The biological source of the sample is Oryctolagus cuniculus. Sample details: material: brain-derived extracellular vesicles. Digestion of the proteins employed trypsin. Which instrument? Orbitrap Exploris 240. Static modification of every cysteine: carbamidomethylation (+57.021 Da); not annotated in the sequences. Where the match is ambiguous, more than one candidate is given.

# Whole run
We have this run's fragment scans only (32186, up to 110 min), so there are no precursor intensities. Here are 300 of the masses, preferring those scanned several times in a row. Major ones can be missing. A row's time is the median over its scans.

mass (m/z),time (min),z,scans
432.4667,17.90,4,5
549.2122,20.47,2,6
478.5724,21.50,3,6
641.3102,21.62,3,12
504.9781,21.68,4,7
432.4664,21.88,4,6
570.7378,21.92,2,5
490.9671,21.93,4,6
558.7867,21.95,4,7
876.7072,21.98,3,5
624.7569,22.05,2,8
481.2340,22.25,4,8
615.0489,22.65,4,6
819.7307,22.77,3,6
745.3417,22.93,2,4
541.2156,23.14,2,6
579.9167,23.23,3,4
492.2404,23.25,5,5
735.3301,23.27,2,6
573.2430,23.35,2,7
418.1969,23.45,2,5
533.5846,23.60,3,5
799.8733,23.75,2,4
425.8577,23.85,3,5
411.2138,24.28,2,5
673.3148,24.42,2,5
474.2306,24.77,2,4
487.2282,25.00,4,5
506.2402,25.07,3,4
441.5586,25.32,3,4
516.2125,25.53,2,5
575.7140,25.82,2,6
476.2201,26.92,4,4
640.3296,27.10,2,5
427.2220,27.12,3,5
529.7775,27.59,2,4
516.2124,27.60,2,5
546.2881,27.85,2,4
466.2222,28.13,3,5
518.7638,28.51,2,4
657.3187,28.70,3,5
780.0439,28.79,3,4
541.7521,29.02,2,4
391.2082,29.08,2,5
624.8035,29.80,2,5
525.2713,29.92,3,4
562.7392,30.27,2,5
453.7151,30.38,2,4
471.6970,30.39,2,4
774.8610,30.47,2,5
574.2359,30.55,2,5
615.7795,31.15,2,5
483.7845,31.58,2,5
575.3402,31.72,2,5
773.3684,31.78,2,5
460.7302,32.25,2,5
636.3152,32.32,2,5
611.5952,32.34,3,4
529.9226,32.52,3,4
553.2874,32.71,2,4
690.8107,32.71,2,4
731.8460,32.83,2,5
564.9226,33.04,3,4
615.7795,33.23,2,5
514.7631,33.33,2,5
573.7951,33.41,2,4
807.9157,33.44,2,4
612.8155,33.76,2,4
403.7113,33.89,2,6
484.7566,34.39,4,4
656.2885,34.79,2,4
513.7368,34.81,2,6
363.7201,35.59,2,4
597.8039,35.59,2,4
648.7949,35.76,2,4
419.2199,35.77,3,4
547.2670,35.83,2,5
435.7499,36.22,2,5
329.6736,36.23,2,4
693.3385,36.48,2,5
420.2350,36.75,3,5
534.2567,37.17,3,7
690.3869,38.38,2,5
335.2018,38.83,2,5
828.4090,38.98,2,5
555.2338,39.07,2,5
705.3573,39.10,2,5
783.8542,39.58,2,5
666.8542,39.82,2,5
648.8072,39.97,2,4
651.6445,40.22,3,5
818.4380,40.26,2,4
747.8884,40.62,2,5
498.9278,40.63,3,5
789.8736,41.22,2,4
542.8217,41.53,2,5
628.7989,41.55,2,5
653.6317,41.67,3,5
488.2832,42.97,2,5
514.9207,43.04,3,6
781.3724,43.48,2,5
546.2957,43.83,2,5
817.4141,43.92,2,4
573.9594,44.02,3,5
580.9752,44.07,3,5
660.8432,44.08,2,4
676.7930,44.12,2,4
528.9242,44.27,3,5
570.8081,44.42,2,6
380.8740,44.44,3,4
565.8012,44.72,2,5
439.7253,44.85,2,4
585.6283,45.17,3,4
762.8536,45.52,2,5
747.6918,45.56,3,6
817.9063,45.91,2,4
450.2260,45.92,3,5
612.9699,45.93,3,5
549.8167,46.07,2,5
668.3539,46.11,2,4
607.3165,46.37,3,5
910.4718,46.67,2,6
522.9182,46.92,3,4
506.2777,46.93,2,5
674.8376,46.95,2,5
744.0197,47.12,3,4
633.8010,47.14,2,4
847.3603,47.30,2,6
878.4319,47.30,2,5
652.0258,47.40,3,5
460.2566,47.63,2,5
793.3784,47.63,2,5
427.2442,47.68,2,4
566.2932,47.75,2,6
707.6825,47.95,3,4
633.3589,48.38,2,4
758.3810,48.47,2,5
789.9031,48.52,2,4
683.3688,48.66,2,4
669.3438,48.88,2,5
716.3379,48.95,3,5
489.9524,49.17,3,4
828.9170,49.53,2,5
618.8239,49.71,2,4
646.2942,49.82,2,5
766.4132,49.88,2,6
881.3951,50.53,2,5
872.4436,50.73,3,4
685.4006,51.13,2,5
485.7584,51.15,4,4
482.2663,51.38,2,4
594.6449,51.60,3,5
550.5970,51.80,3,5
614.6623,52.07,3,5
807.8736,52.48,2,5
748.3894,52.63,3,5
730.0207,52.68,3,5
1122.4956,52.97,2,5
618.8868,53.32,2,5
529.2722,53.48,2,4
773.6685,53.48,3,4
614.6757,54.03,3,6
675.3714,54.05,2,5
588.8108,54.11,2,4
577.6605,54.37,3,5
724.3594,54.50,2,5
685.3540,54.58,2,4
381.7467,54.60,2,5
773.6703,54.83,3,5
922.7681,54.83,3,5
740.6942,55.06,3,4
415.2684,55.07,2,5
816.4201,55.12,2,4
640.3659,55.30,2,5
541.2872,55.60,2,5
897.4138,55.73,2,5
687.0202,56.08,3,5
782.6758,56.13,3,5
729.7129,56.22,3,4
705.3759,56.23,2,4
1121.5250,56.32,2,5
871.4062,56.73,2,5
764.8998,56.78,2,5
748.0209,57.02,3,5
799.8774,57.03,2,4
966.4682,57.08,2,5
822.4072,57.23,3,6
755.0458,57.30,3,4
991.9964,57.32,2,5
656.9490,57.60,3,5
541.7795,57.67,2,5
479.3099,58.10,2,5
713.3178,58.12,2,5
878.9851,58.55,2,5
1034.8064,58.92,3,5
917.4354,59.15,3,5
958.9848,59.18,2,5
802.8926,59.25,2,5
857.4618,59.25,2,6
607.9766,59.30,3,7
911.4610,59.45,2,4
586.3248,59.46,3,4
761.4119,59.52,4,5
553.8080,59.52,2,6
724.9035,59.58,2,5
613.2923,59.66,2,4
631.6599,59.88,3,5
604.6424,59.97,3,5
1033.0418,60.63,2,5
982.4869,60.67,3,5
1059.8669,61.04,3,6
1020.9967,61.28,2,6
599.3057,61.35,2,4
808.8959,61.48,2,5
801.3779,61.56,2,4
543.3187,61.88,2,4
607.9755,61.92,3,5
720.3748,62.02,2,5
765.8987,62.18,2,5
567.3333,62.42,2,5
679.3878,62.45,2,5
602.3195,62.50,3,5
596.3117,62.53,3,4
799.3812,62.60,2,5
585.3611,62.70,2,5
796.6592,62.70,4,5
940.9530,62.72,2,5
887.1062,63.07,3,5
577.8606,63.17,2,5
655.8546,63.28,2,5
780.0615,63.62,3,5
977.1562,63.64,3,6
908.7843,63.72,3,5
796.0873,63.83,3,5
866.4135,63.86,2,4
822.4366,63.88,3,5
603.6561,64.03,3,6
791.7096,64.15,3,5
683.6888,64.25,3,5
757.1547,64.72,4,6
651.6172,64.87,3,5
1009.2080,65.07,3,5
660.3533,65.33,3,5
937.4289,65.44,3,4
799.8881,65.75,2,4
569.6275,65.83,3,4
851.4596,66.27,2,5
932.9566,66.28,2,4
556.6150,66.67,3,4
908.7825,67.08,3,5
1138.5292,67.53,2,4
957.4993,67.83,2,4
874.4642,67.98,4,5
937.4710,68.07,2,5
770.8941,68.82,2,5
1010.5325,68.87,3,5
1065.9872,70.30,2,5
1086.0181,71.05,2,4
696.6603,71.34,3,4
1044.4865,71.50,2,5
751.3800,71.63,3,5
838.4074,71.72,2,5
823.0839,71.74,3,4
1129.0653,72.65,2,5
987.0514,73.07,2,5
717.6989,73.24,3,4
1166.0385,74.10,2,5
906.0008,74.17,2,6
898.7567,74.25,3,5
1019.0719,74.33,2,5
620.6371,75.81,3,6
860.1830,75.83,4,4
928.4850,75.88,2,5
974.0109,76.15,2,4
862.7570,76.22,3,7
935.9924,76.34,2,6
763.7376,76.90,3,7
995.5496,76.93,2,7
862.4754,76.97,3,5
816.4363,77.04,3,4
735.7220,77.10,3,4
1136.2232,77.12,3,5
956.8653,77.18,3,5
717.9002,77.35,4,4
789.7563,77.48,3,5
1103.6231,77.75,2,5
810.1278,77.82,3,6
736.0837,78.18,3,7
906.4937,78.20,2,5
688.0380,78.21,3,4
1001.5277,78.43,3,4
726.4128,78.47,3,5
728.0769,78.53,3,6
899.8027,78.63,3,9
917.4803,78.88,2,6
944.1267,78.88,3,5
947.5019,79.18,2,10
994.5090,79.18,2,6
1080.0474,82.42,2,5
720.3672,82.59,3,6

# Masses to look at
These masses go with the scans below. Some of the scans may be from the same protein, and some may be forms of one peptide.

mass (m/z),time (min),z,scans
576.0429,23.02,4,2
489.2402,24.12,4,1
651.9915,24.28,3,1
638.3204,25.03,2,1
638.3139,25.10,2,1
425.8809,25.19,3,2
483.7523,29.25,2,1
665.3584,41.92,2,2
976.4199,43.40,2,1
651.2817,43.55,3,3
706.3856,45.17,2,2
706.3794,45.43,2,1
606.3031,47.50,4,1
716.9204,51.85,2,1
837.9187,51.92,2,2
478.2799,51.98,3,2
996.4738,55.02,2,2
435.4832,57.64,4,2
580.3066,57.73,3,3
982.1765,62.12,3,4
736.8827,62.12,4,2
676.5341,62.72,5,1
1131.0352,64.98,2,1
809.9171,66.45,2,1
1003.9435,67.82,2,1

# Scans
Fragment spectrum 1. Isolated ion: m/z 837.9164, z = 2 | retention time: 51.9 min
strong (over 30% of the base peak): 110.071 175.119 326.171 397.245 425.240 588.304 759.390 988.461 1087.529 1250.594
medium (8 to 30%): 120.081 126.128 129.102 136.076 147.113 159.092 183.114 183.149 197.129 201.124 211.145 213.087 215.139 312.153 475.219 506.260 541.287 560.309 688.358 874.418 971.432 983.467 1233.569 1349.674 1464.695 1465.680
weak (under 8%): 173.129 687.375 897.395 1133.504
Peak assignments: nothing assigned
Candidate peptides: unassigned

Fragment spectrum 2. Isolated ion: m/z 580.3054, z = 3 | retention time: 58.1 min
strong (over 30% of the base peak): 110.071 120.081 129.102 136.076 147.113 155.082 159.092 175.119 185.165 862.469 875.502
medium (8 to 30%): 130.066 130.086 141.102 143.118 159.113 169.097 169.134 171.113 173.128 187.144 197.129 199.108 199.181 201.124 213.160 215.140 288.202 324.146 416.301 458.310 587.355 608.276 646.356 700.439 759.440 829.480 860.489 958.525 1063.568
Peak assignments:
y1 +R: 175.119
y4 +ALV: 458.310
y5 +E: 587.355
y6 +L: 700.439
y7 +E: 829.480
y8 +E: 958.525
b2 +WH: 324.146
imm H: 110.071
imm W: 159.092
Candidate peptides:
1. WHESIKEELEALVR (0.90)
Source protein: Dihydropyrimidinase like 4 (DPYSL4, G1TQI2)

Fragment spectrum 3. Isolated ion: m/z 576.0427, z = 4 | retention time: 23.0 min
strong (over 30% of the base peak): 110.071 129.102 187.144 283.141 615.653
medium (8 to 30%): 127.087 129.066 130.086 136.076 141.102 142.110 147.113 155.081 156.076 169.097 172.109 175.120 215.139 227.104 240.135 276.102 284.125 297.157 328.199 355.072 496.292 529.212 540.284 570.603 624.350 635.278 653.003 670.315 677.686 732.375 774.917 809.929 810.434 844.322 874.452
Peak assignments:
y1 +R: 175.120
y3++ +PA: 172.109
y17++: 809.929
y17+++: 540.284
y18++ +E: 874.452
y19+++ +P: 615.653
int. APA: 240.135
int. PGQ: 283.141
y17++ iso1: 810.434
Candidate peptides:
1. SSPGQPEAGAEGAQGRPGRPAPAR (0.60)
2. ANRGATRPNGPNTGNKICQFK (0.10)
The fragments do not clearly separate these candidates.
Source protein: Taxilin alpha (TXLNA, A0A0B4J1Q4), if the peptide is right

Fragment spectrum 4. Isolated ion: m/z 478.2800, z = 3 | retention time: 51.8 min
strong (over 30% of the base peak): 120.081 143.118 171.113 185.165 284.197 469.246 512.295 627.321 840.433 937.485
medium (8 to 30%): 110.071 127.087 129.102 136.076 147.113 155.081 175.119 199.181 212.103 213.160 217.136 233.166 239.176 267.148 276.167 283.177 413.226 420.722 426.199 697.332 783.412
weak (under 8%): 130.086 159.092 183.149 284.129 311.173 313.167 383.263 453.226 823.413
Peak assignments:
y1 +R: 175.119
y2 +T: 276.167
y3 +H: 413.226
y4 +V: 512.295
y5 +D: 627.321
y7 +GV: 783.412
y8 +G: 840.433
y8++: 420.722
y9 +P: 937.485
y9++: 469.246
b2 +GL: 171.113
b3 +L: 284.197
b4 +V: 383.263
y8-NH3: 823.413
a2: 143.118
int. PG-CO: 127.087
int. PG: 155.081
int. LV-CO: 185.165
int. PGG: 212.103
int. LV: 213.160
int. PGGV: 311.173
int. PGGVD: 426.199
imm H: 110.071
Candidate peptides:
1. GLLVLPGGVDVHTR (0.99)
Source protein: Dihydropyrimidinase like 4 (DPYSL4, G1TQI2)

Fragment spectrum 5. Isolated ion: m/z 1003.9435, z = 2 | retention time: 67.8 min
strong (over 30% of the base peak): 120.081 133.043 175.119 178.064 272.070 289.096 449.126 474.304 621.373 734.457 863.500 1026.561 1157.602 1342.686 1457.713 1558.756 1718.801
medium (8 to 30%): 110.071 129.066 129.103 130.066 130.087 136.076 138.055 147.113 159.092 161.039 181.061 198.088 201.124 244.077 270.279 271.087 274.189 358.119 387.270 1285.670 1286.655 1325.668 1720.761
Peak assignments:
y1 +R: 175.119
y2 +V: 274.189
y3 +I: 387.270
y4 +S: 474.304
y5 +F: 621.373
y6 +I: 734.457
y7 +E: 863.500
y8 +Y: 1026.561
y9 +M: 1157.602
y10 +Q: 1285.670
y11 +G: 1342.686
y12 +D: 1457.713
y13 +T: 1558.756
y14 +C: 1718.801
b2 +CQ: 289.096
b3 +C: 449.126
y11-NH3: 1325.668
b2-H2O: 271.087
b2-NH3: 272.070
a1: 133.043
int. SI: 201.124
imm F: 120.081
imm Y: 136.076
Candidate peptides:
1. CQCTDGQMYEIFSIVR (0.99)
Source protein: Dihydropyrimidinase like 4 (DPYSL4, G1TQI2)

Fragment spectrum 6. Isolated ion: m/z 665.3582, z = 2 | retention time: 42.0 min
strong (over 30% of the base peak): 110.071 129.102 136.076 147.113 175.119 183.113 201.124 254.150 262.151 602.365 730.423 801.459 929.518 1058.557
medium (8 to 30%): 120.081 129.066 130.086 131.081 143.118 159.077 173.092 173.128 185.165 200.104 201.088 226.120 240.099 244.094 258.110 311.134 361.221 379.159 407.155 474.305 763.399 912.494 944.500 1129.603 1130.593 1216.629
Peak assignments:
y1 +R: 175.119
y2 +S: 262.151
y3 +V: 361.221
y4 +L: 474.305
y5 +Q: 602.365
y6 +Q: 730.423
y7 +A: 801.459
y8 +Q: 929.518
y9 +E: 1058.557
y10 +A: 1129.603
y11 +S: 1216.629
b2 +LS: 201.124
y8-NH3: 912.494
b2-H2O: 183.113
b3-H2O: 254.150
a2: 173.128
int. SA-CO: 131.081
int. SA: 159.077
int. AE-CO: 173.092
int. QA: 200.104
int. AE: 201.088
int. EQ-H2O: 240.099
int. EQ: 258.110
Candidate peptides:
1. LSAEQAQQLVSR (0.99)
Source protein: Cell cycle and apoptosis regulator 2 (CCAR2, G1T501)

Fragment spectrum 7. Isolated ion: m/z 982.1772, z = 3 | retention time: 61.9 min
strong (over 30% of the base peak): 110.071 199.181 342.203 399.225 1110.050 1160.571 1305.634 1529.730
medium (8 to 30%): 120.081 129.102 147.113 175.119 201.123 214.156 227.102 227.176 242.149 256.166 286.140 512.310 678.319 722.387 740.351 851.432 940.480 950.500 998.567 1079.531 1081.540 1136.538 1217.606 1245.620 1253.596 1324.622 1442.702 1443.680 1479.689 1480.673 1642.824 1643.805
Peak assignments:
y1 +R: 175.119
y6: 722.387
y7 +E: 851.432
y8 +V: 950.500
y9 +E: 1079.531
y11 +PE: 1305.634
y12 +H: 1442.702
y13 +S: 1529.730
y14 +L: 1642.824
y19++: 1081.540
y20++ +G: 1110.050
y21++ +T: 1160.571
y23++ +GI: 1245.620
b2 +LL: 227.176
b3 +D: 342.203
b5 +LG: 512.310
a2: 199.181
int. LS: 201.123
int. PE: 227.102
int. DLG: 286.140
int. LDLG: 399.225
imm H: 110.071
imm F: 120.081
Candidate peptides:
1. LLDLGITGPEGHVLSHPEEVETEAVFR (0.99)
Source protein: Dihydropyrimidinase like 4 (DPYSL4, G1TQI2)
Probable second peptide in the scan: AALAGGTTM[Oxidation]IIDHVVPEPESSLTEAYEK (3+, m/z 982.49): y1 147.113, b3 256.166, y6 740.351, y11 1253.596, y13 1479.689

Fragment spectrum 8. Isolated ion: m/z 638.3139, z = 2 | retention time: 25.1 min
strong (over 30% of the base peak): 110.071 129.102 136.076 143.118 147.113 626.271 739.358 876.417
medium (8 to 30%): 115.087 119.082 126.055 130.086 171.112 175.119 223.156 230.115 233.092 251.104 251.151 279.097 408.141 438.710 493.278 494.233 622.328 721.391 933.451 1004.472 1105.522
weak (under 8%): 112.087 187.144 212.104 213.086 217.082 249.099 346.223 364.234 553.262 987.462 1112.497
Peak assignments:
y1 +R: 175.119
y4 +CQY: 626.271
y5 +I: 739.358
y6 +H: 876.417
y6++: 438.710
y7 +Q: 1004.472
y8 +T: 1105.522
y8++: 553.262
b2 +AV: 171.112
a2: 143.118
int. TQ-H2O: 212.104
int. HI-CO: 223.156
int. TQ: 230.115
int. HI: 251.151
imm H: 110.071
imm R-NH3: 112.087
imm Y: 136.076
Candidate peptides:
1. AVTQHICQYR (0.99)
Source protein: Cell cycle and apoptosis regulator 2 (CCAR2, G1T501)
Probable second peptide in the scan: YDEM[Oxidation]VESMKK (2+, m/z 638.28): y1 147.113, b2 279.097, b3 408.141, y4 493.278, y6 721.391, y9 1112.497

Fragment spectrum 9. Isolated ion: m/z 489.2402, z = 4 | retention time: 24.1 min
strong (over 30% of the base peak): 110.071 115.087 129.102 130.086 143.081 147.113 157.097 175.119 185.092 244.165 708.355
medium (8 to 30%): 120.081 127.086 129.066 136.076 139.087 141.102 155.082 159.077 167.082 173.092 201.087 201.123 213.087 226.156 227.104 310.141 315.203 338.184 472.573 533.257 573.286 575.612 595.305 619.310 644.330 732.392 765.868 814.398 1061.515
Peak assignments:
y1 +K: 147.113
y5: 533.257
y7 +AK: 732.392
y10 +EEA: 1061.515
y11++ +K: 595.305
y13++ +PE: 708.355
y13+++: 472.573
y14++ +D: 765.868
y15++ +P: 814.398
y16+++ +P: 575.612
b2 +AA: 143.081
y1-H2O: 129.102
y1-NH3: 130.086
y2-NH3: 201.123
y6-NH3: 644.330
a2: 115.087
int. SP-CO: 157.097
int. AS: 159.077
int. SP-H2O: 167.082
int. EA-CO: 173.092
int. SP: 185.092
int. EA: 201.087
int. PD: 213.087
int. PE: 227.104
int. PPD: 310.141
Candidate peptides:
1. AASPPDPEKEEAAKDEAAK (0.99)
Source protein: Cell cycle and apoptosis regulator 2 (CCAR2, G1T501)

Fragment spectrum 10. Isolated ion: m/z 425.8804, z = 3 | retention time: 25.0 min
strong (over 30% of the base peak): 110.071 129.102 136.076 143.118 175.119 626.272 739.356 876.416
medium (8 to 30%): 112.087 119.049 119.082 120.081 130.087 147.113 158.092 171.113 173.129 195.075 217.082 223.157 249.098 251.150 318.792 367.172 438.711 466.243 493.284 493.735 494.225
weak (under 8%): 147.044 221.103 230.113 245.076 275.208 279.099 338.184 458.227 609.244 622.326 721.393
Same neutral mass as scan 8, at another charge and at about the same time. The peaks in common include that scan's b2, y1, y4, y5, y6 and y6++.
Peak assignments:
y1 +R: 175.119
y2 +Y: 338.184
y3 +Q: 466.243
y4 +C: 626.272
y5 +I: 739.356
y6 +H: 876.416
y6++: 438.711
b2 +AV: 171.113
y1-NH3: 158.092
y4-NH3: 609.244
y7-NH3++: 494.225
a2: 143.118
int. HI-CO: 223.157
int. TQ: 230.113
int. HI: 251.150
int. TQH: 367.172
imm H: 110.071
imm R-NH3: 112.087
imm Y: 136.076
Candidate peptides:
1. AVTQHICQYR (0.99)
Source protein: Cell cycle and apoptosis regulator 2 (CCAR2, G1T501)

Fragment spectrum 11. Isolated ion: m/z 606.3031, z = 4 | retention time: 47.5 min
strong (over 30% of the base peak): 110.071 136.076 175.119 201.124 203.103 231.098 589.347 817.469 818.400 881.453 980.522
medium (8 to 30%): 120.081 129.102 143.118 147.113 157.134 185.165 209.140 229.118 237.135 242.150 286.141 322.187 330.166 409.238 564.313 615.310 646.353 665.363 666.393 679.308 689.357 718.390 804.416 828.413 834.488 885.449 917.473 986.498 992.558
Peak assignments:
y1 +R: 175.119
y5: 689.357
y6 +E: 818.400
y7 +V: 917.473
b2 +DL: 229.118
b3 +G: 286.141
a2: 201.124
int. LGA: 242.150
imm H: 110.071
Candidate peptides:
1. DLGALAQVHAEN[Deamidated]GDIVEEEQKR (0.60)
2. DLGALAQVHAENGDIVEEEQKR as its M+1 isotope (0.15)
A deamidated peptide is hard to tell from a heavier isotope of the unmodified one.
Source protein: Dihydropyrimidinase like 4 (DPYSL4, G1TQI2), if the peptide is right

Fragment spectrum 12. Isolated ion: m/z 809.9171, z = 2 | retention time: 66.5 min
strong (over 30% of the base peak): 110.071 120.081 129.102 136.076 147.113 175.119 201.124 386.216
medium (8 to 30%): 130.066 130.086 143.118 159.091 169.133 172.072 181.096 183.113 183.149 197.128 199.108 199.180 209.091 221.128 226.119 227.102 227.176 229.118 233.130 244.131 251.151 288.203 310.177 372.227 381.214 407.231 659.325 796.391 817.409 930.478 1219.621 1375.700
Peak assignments:
y1 +K: 147.113
y2 +Y: 310.177
y3 +A: 381.214
y5 +FM: 659.325
y10: 1219.621
y12 +GV: 1375.700
b2 +DK: 244.131
y1-H2O: 129.102
y1-NH3: 130.086
b2-H2O: 226.119
b2-NH3: 227.102
imm F: 120.081
imm Y: 136.076
Candidate peptides:
1. DKGVNSFLVFMAYK (0.90)
Source protein: Dihydropyrimidinase like 4 (DPYSL4, G1TQI2)

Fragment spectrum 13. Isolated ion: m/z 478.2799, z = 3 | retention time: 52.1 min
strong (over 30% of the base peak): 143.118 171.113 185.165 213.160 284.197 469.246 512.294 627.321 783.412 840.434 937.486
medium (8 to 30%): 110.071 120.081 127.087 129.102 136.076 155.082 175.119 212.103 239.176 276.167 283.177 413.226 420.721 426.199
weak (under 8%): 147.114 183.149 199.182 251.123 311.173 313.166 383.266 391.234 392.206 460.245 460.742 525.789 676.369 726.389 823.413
The same precursor as scan 4 and at about the same time. Shared peaks include that scan's y3, y4, y5, y7, y8, y8++, y9 and y9++.
Peak assignments:
y1 +R: 175.119
y2 +T: 276.167
y3 +H: 413.226
y4 +V: 512.294
y5 +D: 627.321
y6 +V: 726.389
y7 +G: 783.412
y7++: 392.206
y8 +G: 840.434
y8++: 420.721
y9 +P: 937.486
y9++: 469.246
y10++ +L: 525.789
b2 +GL: 171.113
b3 +L: 284.197
b4 +V: 383.266
y8-NH3: 823.413
y9-H2O++: 460.245
a2: 143.118
int. PG-CO: 127.087
int. PG: 155.082
int. LV-CO: 185.165
int. PGG: 212.103
int. LV: 213.160
int. PGGV: 311.173
int. PGGVD: 426.199
imm H: 110.071
y9-H2O++ iso1: 460.742
Candidate peptides:
1. GLLVLPGGVDVHTR (0.99)
Source protein: Dihydropyrimidinase like 4 (DPYSL4, G1TQI2)

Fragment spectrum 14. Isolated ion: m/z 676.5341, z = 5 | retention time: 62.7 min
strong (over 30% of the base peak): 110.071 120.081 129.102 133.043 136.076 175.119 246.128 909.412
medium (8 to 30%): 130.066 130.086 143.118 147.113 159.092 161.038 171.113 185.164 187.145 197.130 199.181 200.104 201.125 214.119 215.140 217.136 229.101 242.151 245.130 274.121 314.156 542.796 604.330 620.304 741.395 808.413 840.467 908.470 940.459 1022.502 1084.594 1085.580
Peak assignments: nothing assigned
Candidate peptides: no reliable match

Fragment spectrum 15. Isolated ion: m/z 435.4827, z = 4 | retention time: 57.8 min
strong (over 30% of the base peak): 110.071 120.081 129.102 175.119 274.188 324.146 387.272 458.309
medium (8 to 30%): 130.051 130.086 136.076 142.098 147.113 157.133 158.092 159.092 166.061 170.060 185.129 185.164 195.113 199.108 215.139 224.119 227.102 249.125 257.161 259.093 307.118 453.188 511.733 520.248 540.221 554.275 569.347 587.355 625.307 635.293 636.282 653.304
Same neutral mass as scan 2, at another charge and at about the same time. Shared peaks include scan 2's b2, y1, y4 and y5.
Peak assignments:
y1 +R: 175.119
y2 +V: 274.188
y3 +L: 387.272
y4 +A: 458.309
y5 +E: 587.355
b2 +WH: 324.146
b3 +E: 453.188
b4 +S: 540.221
b5 +I: 653.304
b8++ +KEE: 520.248
y1-NH3: 158.092
y2-NH3: 257.161
b5-H2O: 635.293
b8-NH3++: 511.733
a5: 625.307
int. AL-CO: 157.133
int. AL: 185.129
int. EE: 259.093
imm H: 110.071
imm W: 159.092
Candidate peptides:
1. WHESIKEELEALVR (0.99)
Source protein: Dihydropyrimidinase like 4 (DPYSL4, G1TQI2)

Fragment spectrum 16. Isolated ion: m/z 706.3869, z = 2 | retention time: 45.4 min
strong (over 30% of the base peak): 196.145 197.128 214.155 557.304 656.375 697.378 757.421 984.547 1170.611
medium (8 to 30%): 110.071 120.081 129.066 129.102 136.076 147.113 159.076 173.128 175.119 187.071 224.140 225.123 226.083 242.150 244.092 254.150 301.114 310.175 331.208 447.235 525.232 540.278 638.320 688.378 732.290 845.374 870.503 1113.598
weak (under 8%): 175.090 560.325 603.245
Peak assignments:
y1 +R: 175.119
y3 +GV: 331.208
y5 +PE: 557.304
y6 +V: 656.375
y7 +T: 757.421
y8 +L: 870.503
y9 +N: 984.547
y10 +E: 1113.598
y11 +G: 1170.611
b2 +QI: 242.150
y5-NH3: 540.278
b2-H2O: 224.140
b2-NH3: 225.123
b5-NH3: 525.232
b6-NH3: 638.320
a2: 214.155
precursor-H2O++: 697.378
int. GE-CO: 159.076
int. GE: 187.071
int. VP: 197.128
int. EN-H2O: 226.083
int. EN: 244.092
int. GEN: 301.114
Candidate peptides:
1. QIGENLTVPEGVR (0.90)
Source protein: Dihydropyrimidinase like 4 (DPYSL4, G1TQI2)

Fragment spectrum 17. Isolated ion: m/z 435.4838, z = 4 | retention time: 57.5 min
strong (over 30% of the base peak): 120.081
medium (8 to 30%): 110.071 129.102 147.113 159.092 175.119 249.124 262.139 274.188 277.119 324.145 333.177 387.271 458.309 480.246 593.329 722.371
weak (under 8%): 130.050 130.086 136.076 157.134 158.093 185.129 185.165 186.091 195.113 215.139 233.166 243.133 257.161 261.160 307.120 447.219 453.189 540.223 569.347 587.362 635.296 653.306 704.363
The same precursor as scan 15 and at about the same time. Recurring here: that scan's b2, b3, b4, b5, y1, y2, y3 and y4.
Peak assignments:
y1 +R: 175.119
y2 +V: 274.188
y3 +L: 387.271
y4 +A: 458.309
b2 +WH: 324.145
b3 +E: 453.189
b4 +S: 540.223
b5 +I: 653.306
y1-NH3: 158.093
y2-NH3: 257.161
y5-H2O: 569.347
b5-H2O: 635.296
imm H: 110.071
imm W: 159.092
Candidate peptides:
1. WHESIKEELEALVR (0.99)
Source protein: Dihydropyrimidinase like 4 (DPYSL4, G1TQI2)

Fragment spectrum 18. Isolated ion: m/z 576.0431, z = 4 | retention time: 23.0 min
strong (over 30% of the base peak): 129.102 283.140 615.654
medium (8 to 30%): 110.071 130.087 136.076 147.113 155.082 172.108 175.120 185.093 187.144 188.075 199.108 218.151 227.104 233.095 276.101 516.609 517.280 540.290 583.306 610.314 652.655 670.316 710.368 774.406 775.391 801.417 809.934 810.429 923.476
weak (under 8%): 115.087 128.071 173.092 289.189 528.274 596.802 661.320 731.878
Peak assignments:
y1 +R: 175.120
y3++ +PA: 172.108
y16++: 774.406
y16+++: 516.609
y17++ +A: 809.934
y17+++: 540.290
y18+++ +E: 583.306
y19+++ +P: 615.654
y17-NH3++: 801.417
int. PGQ: 283.140
y17++ iso1: 810.429
Candidate peptides:
1. SSPGQPEAGAEGAQGRPGRPAPAR (0.75)
2. ANRGATRPNGPNTGNKICQFK (0.10)
The fragments do not clearly separate these candidates.
Source protein: Taxilin alpha (TXLNA, A0A0B4J1Q4), if the peptide is right

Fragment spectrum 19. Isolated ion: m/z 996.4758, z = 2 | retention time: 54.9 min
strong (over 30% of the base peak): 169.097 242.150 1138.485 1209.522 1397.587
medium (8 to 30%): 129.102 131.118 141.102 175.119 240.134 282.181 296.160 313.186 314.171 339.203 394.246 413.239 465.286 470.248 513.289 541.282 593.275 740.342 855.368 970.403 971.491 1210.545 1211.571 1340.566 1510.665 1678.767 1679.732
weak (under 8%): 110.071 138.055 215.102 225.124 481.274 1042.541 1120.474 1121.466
Peak assignments:
y5: 593.275
y6 +F: 740.342
y7 +D: 855.368
y8 +D: 970.403
y10 +PA: 1138.485
y11 +A: 1209.522
y12 +M: 1340.566
y13 +G: 1397.587
y14 +L: 1510.665
y16 +PA: 1678.767
b2 +LQ: 242.150
b3 +A: 313.186
b5 +PA: 481.274
y1-H2O: 129.102
y10-H2O: 1120.474
y10-NH3: 1121.466
b2-NH3: 225.124
b3-NH3: 296.160
int. AP-CO: 141.102
int. AP: 169.097
int. APA: 240.134
int. PAL: 282.181
int. PALG: 339.203
int. PALGMA: 541.282
Candidate peptides:
1. LQAPALGMAPADDFCQGTK as its M+1 isotope (0.99)
Source protein: Dihydropyrimidinase like 4 (DPYSL4, G1TQI2)

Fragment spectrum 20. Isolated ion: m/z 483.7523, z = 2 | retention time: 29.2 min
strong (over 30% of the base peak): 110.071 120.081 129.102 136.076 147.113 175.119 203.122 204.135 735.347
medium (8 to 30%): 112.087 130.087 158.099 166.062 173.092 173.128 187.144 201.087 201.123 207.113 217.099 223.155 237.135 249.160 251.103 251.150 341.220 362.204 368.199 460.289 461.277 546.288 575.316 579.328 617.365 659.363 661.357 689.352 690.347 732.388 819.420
Peak assignments:
y1 +K: 147.113
y3 +TN: 362.204
y4 +V: 461.277
y6 +AE: 661.357
y7 +A: 732.388
y8 +S: 819.420
y1-H2O: 129.102
y1-NH3: 130.087
b2-H2O: 217.099
a2: 207.113
imm F: 120.081
Candidate peptides:
1. FSAAEVTNK (0.90)
Source protein: Cell cycle and apoptosis regulator 2 (CCAR2, G1T501)

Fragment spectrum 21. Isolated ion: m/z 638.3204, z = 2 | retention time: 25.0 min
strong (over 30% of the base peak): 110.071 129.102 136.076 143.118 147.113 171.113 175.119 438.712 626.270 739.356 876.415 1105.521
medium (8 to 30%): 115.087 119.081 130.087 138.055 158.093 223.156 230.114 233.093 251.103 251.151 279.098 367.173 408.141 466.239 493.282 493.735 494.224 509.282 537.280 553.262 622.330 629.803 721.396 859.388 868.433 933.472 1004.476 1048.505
The same neutral mass as scan 10, at another charge and at about the same time. Shared peaks include that scan's b2, y1, y3, y4, y5, y6 and y6++.
Peak assignments:
y1 +R: 175.119
y3 +QY: 466.239
y4 +C: 626.270
y5 +I: 739.356
y6 +H: 876.415
y6++: 438.712
y7 +Q: 1004.476
y8 +T: 1105.521
y8++: 553.262
b2 +AV: 171.113
b5 +TQH: 537.280
y1-NH3: 158.093
y6-NH3: 859.388
y7-NH3++: 494.224
a2: 143.118
a5: 509.282
precursor-NH3++: 629.803
int. HI-CO: 223.156
int. TQ: 230.114
int. HI: 251.151
int. TQH: 367.173
imm H: 110.071
imm Y: 136.076
Candidate peptides:
1. AVTQHICQYR (0.99)
Source protein: Cell cycle and apoptosis regulator 2 (CCAR2, G1T501)
Probable second peptide in the scan: YDEM[Oxidation]VESMKK (2+, m/z 638.28): y1 147.113, b2 279.098, b3 408.141, y4 493.282, y6 721.396, y7 868.433

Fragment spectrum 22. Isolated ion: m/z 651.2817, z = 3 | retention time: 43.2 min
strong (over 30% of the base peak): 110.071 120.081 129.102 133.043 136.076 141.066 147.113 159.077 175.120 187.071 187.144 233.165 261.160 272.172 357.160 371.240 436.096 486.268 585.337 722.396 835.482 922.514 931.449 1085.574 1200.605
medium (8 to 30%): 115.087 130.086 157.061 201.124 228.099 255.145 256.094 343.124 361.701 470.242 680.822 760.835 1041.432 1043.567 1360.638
Peak assignments:
y1 +R: 175.120
y2 +P: 272.172
y3 +V: 371.240
y4 +D: 486.268
y5 +V: 585.337
y6 +H: 722.396
y6++: 361.701
y7 +L: 835.482
y8 +S: 922.514
y9 +Y: 1085.574
y10 +D: 1200.605
y11 +C: 1360.638
y11++: 680.822
y12++ +C: 760.835
b2 +AD: 187.071
y2-NH3: 255.145
b3-H2O: 256.094
b4-H2O: 343.124
a2: 159.077
int. SL: 201.124
int. CCD: 436.096
imm H: 110.071
imm C(cam): 133.043
imm Y: 136.076
Candidate peptides:
1. ADSSACCDYSLHVDVPR (0.99)
Source protein: Dihydropyrimidinase like 4 (DPYSL4, G1TQI2)

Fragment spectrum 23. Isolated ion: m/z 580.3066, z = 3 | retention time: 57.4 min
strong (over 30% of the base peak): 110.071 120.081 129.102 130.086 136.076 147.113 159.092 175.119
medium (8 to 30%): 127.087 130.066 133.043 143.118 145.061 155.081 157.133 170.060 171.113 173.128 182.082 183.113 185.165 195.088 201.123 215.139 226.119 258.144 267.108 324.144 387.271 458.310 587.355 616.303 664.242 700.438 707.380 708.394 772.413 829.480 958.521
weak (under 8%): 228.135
Same precursor as scan 2. Recurring here: that scan's b2, y1, y4, y5, y6, y7 and y8.
Peak assignments:
y1 +R: 175.119
y3 +LV: 387.271
y4 +A: 458.310
y5 +E: 587.355
y6 +L: 700.438
y7 +E: 829.480
y8 +E: 958.521
y12++: 708.394
b2 +WH: 324.144
imm H: 110.071
imm W: 159.092
Candidate peptides:
1. WHESIKEELEALVR (0.99)
Source protein: Dihydropyrimidinase like 4 (DPYSL4, G1TQI2)

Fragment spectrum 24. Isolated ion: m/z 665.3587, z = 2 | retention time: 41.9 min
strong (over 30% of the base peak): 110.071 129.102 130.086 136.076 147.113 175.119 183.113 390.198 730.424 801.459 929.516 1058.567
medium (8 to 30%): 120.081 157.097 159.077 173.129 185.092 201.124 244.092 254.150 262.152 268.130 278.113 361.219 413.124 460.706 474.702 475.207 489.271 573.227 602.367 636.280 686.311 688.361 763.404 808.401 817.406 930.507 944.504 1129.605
The same precursor as scan 6 and at about the same time. The peaks in common include that scan's y2, y3, y5, y6, y7, y8, y9 and y10.
Peak assignments:
y1 +R: 175.119
y2 +S: 262.152
y3 +V: 361.219
y5 +QL: 602.367
y6 +Q: 730.424
y7 +A: 801.459
y8 +Q: 929.516
y9 +E: 1058.567
y10 +A: 1129.605
b2 +LS: 201.124
b2-H2O: 183.113
b3-H2O: 254.150
a2: 173.129
Candidate peptides:
1. LSAEQAQQLVSR (0.99)
Source protein: Cell cycle and apoptosis regulator 2 (CCAR2, G1T501)

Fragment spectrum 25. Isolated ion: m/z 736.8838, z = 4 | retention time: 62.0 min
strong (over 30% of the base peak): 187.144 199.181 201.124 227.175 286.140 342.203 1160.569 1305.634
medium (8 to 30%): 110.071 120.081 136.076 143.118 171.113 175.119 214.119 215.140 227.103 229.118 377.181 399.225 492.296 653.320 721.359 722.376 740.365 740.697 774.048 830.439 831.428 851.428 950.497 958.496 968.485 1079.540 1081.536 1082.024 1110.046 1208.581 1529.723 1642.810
Same neutral mass as scan 7, in a different charge state and at about the same time. Shared peaks include scan 7's y8, y9, y11, y13, y14, y19++, y20++ and y21++.
Peak assignments:
y1 +R: 175.119
y4 +AVF: 492.296
y7 +ETE: 851.428
y8 +V: 950.497
y9 +E: 1079.540
y10 +E: 1208.581
y11 +P: 1305.634
y11++: 653.320
y13 +SH: 1529.723
y14 +L: 1642.810
y17++ +GHV: 968.485
y19++ +PE: 1081.536
y19+++: 721.359
y20++ +G: 1110.046
y20+++: 740.365
y21++ +T: 1160.569
y21+++: 774.048
b2 +LL: 227.175
b3 +D: 342.203
a2: 199.181
int. LG-CO: 143.118
int. LG: 171.113
int. IT-CO: 187.144
int. LS: 201.124
int. IT: 215.140
int. PE: 227.103
int. LD: 229.118
int. DLG: 286.140
int. LDLG: 399.225
imm H: 110.071
imm F: 120.081
y20+++ iso1: 740.697
Candidate peptides:
1. LLDLGITGPEGHVLSHPEEVETEAVFR (0.99)
Source protein: Dihydropyrimidinase like 4 (DPYSL4, G1TQI2)

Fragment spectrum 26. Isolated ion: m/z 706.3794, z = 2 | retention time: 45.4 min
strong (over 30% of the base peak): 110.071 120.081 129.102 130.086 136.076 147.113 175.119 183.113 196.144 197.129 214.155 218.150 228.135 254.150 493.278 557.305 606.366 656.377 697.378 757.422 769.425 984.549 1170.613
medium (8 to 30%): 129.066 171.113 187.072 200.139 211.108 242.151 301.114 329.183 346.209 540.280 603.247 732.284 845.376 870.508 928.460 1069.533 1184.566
The same precursor as scan 16 and at about the same time. Recurring here: that scan's b2, y1, y5, y6, y7, y8, y9 and y11.
Peak assignments:
y1 +R: 175.119
y5: 557.305
y6 +V: 656.377
y7 +T: 757.422
y8 +L: 870.508
y9 +N: 984.549
y11 +GE: 1170.613
b2 +QI: 242.151
y5-NH3: 540.280
a2: 214.155
precursor-H2O++: 697.378
int. GEN: 301.114
int. NLT: 329.183
Candidate peptides:
1. QIGENLTVPEGVR (0.99)
Source protein: Dihydropyrimidinase like 4 (DPYSL4, G1TQI2)
Probable second peptide in the scan: LNDGNEYLFQAK (2+, m/z 706.34): y1 147.113, y2 218.150, b2 228.135, y3 346.209, y4 493.278, y5 606.366, y6 769.425, y9 1069.533, y10 1184.566

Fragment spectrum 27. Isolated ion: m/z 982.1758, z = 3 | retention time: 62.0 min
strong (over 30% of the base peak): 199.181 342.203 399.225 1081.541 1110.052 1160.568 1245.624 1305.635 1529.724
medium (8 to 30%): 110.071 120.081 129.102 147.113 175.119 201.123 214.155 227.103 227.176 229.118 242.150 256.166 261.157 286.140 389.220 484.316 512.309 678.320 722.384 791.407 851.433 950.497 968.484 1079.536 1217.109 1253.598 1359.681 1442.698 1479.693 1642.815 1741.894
The same neutral mass as scan 25, at another charge and at about the same time. The peaks in common include that scan's y9, y11, y13, y14, y17++, y19++, y20++ and y21++.
Peak assignments:
y1 +R: 175.119
y6: 722.384
y7 +E: 851.433
y8 +V: 950.497
y9 +E: 1079.536
y11 +PE: 1305.635
y12 +H: 1442.698
y13 +S: 1529.724
y14 +L: 1642.815
y15 +V: 1741.894
y17++ +GH: 968.484
y19++ +PE: 1081.541
y20++ +G: 1110.052
y21++ +T: 1160.568
y22++ +I: 1217.109
y23++ +G: 1245.624
y25++ +DL: 1359.681
b2 +LL: 227.176
b3 +D: 342.203
b5 +LG: 512.309
a2: 199.181
a5: 484.316
int. LS: 201.123
int. PE: 227.103
int. LD: 229.118
int. DLG: 286.140
int. LDLG: 399.225
imm H: 110.071
imm F: 120.081
Candidate peptides:
1. LLDLGITGPEGHVLSHPEEVETEAVFR (0.99)
Source protein: Dihydropyrimidinase like 4 (DPYSL4, G1TQI2)

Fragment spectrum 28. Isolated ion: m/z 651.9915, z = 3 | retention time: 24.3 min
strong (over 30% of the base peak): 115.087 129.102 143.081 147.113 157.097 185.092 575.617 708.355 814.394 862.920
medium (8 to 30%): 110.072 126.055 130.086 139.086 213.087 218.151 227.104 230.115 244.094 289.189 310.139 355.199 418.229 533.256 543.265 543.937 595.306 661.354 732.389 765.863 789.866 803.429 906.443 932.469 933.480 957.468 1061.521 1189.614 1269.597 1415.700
Same neutral mass as scan 9, in a different charge state and at about the same time. The peaks in common include scan 9's y5, y7, y10, y11++, y13++, y14++, y15++ and y16+++.
Peak assignments:
y1 +K: 147.113
y2 +A: 218.151
y3 +A: 289.189
y4 +E: 418.229
y5 +D: 533.256
y6 +K: 661.354
y7 +A: 732.389
y8 +A: 803.429
y9 +E: 932.469
y10 +E: 1061.521
y11 +K: 1189.614
y11++: 595.306
y13 +PE: 1415.700
y13++: 708.355
y14++ +D: 765.863
y15++ +P: 814.394
y16++ +P: 862.920
y16+++: 575.617
y17++ +S: 906.443
b2 +AA: 143.081
b3 +S: 230.115
y1-H2O: 129.102
y1-NH3: 130.086
a2: 115.087
int. SP-CO: 157.097
int. SP: 185.092
int. PD: 213.087
int. PE: 227.104
int. PPD: 310.139
int. PEK: 355.199
y9 iso1: 933.480
Candidate peptides:
1. AASPPDPEKEEAAKDEAAK (0.90)
Source protein: Cell cycle and apoptosis regulator 2 (CCAR2, G1T501)

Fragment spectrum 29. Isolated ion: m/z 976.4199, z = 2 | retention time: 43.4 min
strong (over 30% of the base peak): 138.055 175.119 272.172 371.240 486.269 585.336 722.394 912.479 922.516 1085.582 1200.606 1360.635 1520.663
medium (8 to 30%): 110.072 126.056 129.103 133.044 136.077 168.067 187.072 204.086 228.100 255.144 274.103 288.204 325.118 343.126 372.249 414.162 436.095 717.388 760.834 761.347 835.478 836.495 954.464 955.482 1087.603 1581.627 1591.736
Same neutral mass as scan 22, in a different charge state and at about the same time. The peaks in common include that scan's y5, y6, y7, y8, y9, y10, y11 and y12++.
Peak assignments:
y1 +R: 175.119
y2 +P: 272.172
y3 +V: 371.240
y4 +D: 486.269
y5 +V: 585.336
y6 +H: 722.394
y7 +L: 835.478
y8 +S: 922.516
y9 +Y: 1085.582
y10 +D: 1200.606
y11 +C: 1360.635
y12 +C: 1520.663
y12++: 760.834
b2 +AD: 187.072
b3 +S: 274.103
y2-NH3: 255.144
b4-H2O: 343.126
b5-H2O: 414.162
int. CCD: 436.095
imm H: 110.072
imm C(cam): 133.044
imm Y: 136.077
Candidate peptides:
1. ADSSACCDYSLHVDVPR (0.99)
Source protein: Dihydropyrimidinase like 4 (DPYSL4, G1TQI2)

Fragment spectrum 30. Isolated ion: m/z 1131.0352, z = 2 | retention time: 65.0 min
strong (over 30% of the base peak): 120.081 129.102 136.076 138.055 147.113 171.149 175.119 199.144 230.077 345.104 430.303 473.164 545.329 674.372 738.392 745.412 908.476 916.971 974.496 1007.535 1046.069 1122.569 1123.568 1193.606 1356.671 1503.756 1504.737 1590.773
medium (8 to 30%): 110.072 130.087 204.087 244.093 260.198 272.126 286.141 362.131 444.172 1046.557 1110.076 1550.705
Peak assignments:
y1 +K: 147.113
y2 +I: 260.198
y4 +GL: 430.303
y5 +D: 545.329
y6 +E: 674.372
y7 +A: 745.412
y8 +Y: 908.476
y9 +V: 1007.535
y10 +D: 1122.569
y11 +A: 1193.606
y12 +Y: 1356.671
y14 +SF: 1590.773
b2 +VV: 199.144
y1-H2O: 129.102
y1-NH3: 130.087
a2: 171.149
int. ND: 230.077
int. DQ: 244.093
int. ADV: 286.141
int. NDD: 345.104
int. VNDD: 444.172
int. NDDQ: 473.164
imm F: 120.081
imm Y: 136.076
y10 iso1: 1123.568
Candidate peptides:
1. VVNDDQSFYADVYAEDGLIK (0.99)
Source protein: Dihydropyrimidinase like 4 (DPYSL4, G1TQI2)

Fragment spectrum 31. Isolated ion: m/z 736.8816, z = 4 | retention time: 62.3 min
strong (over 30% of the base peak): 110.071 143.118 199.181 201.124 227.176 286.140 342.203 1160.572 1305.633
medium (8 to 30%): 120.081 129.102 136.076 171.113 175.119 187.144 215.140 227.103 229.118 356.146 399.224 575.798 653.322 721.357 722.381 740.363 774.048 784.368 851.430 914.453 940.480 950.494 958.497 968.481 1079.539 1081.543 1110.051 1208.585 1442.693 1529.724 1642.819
Same neutral mass as scan 27, at another charge and at about the same time. Recurring here: that scan's y11, y12, y13, y14, y17++, y19++, y20++ and y21++.
Peak assignments:
y1 +R: 175.119
y6: 722.381
y7 +E: 851.430
y8 +V: 950.494
y9 +E: 1079.539
y10 +E: 1208.585
y11 +P: 1305.633
y11++: 653.322
y12 +H: 1442.693
y13 +S: 1529.724
y14 +L: 1642.819
y17++ +GHV: 968.481
y19++ +PE: 1081.543
y19+++: 721.357
y20++ +G: 1110.051
y20+++: 740.363
y21++ +T: 1160.572
y21+++: 774.048
b2 +LL: 227.176
b3 +D: 342.203
a2: 199.181
int. LG-CO: 143.118
int. LG: 171.113
int. IT-CO: 187.144
int. LS: 201.124
int. IT: 215.140
int. PE: 227.103
int. LD: 229.118
int. DLG: 286.140
int. PEE: 356.146
int. LDLG: 399.224
imm H: 110.071
imm F: 120.081
Candidate peptides:
1. LLDLGITGPEGHVLSHPEEVETEAVFR (0.99)
Source protein: Dihydropyrimidinase like 4 (DPYSL4, G1TQI2)

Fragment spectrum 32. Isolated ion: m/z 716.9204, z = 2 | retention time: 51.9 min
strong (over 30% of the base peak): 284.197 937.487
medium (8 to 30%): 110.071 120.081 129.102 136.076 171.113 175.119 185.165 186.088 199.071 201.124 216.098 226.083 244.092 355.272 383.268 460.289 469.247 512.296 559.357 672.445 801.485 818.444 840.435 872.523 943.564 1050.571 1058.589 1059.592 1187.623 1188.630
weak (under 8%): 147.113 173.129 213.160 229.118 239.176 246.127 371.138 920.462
The same neutral mass as scan 4, in a different charge state and at about the same time. Recurring here: scan 4's b2, b3, b4, y1, y4, y8, y9 and y9++.
Peak assignments:
y1 +R: 175.119
y4 +VHT: 512.296
y8: 840.435
y9 +P: 937.487
y9++: 469.247
y10 +L: 1050.571
b2 +GL: 171.113
b3 +L: 284.197
b4 +V: 383.268
y9-NH3: 920.462
a4: 355.272
int. LV-CO: 185.165
int. LV: 213.160
imm H: 110.071
Candidate peptides:
1. GLLVLPGGVDVHTR (0.99)
Source protein: Dihydropyrimidinase like 4 (DPYSL4, G1TQI2)
Probable second peptide in the scan: NEEDAAELVTLAR (2+, m/z 715.86): b2 244.092, y4 460.289, y5 559.357, y6 672.445, y7 801.485, y8 872.523, y9 943.564, y10 1058.589, y11 1187.623

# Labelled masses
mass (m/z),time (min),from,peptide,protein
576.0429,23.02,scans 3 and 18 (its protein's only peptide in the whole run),SSPGQPEAGAEGAQGRPGRPAPAR (uncertain),"TXLNA, if the peptide is right (rests on one peptide)"
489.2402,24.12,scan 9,AASPPDPEKEEAAKDEAAK,CCAR2
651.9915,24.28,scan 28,AASPPDPEKEEAAKDEAAK,CCAR2
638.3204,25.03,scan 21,AVTQHICQYR,CCAR2
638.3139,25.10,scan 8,AVTQHICQYR,CCAR2
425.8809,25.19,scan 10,AVTQHICQYR,CCAR2
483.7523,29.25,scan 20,FSAAEVTNK,CCAR2
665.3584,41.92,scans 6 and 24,LSAEQAQQLVSR,CCAR2
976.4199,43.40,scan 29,ADSSACCDYSLHVDVPR,DPYSL4
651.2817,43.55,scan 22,ADSSACCDYSLHVDVPR,DPYSL4
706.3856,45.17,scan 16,QIGENLTVPEGVR,DPYSL4
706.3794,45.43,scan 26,QIGENLTVPEGVR,DPYSL4
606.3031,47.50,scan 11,DLGALAQVHAEN[Deamidated]GDIVEEEQKR (uncertain),"DPYSL4, if the peptide is right"
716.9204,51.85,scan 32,GLLVLPGGVDVHTR,DPYSL4
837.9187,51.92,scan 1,not assigned,-
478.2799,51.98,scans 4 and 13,GLLVLPGGVDVHTR,DPYSL4
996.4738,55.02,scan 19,LQAPALGMAPADDFCQGTK as its M+1 isotope,DPYSL4
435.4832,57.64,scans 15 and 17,WHESIKEELEALVR,DPYSL4
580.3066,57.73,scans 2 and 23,WHESIKEELEALVR,DPYSL4
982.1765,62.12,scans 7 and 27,LLDLGITGPEGHVLSHPEEVETEAVFR,DPYSL4
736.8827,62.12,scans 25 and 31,LLDLGITGPEGHVLSHPEEVETEAVFR,DPYSL4
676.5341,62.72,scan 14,not assigned,-
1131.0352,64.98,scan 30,VVNDDQSFYADVYAEDGLIK,DPYSL4
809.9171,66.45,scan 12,DKGVNSFLVFMAYK,DPYSL4
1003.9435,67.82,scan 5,CQCTDGQMYEIFSIVR,DPYSL4

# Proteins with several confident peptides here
- Scans 2, 4, 5, 7, 12, 13, 15, 16, 17, 19, 22, 23, 25, 26, 27, 29, 30, 31 and 32: 9 peptides of Dihydropyrimidinase like 4 (DPYSL4, G1TQI2). These scans cover residues 11-43, 49-81, 114-158, 161-176 and 199-225 of its 558 residues. Scan 11 may belong here too.
- Scans 6, 8, 9, 10, 20, 21, 24 and 28: 4 peptides of Cell cycle and apoptosis regulator 2 (CCAR2, G1T501). These scans cover residues 678-696, 840-861 and 951-959 of its 1178 residues.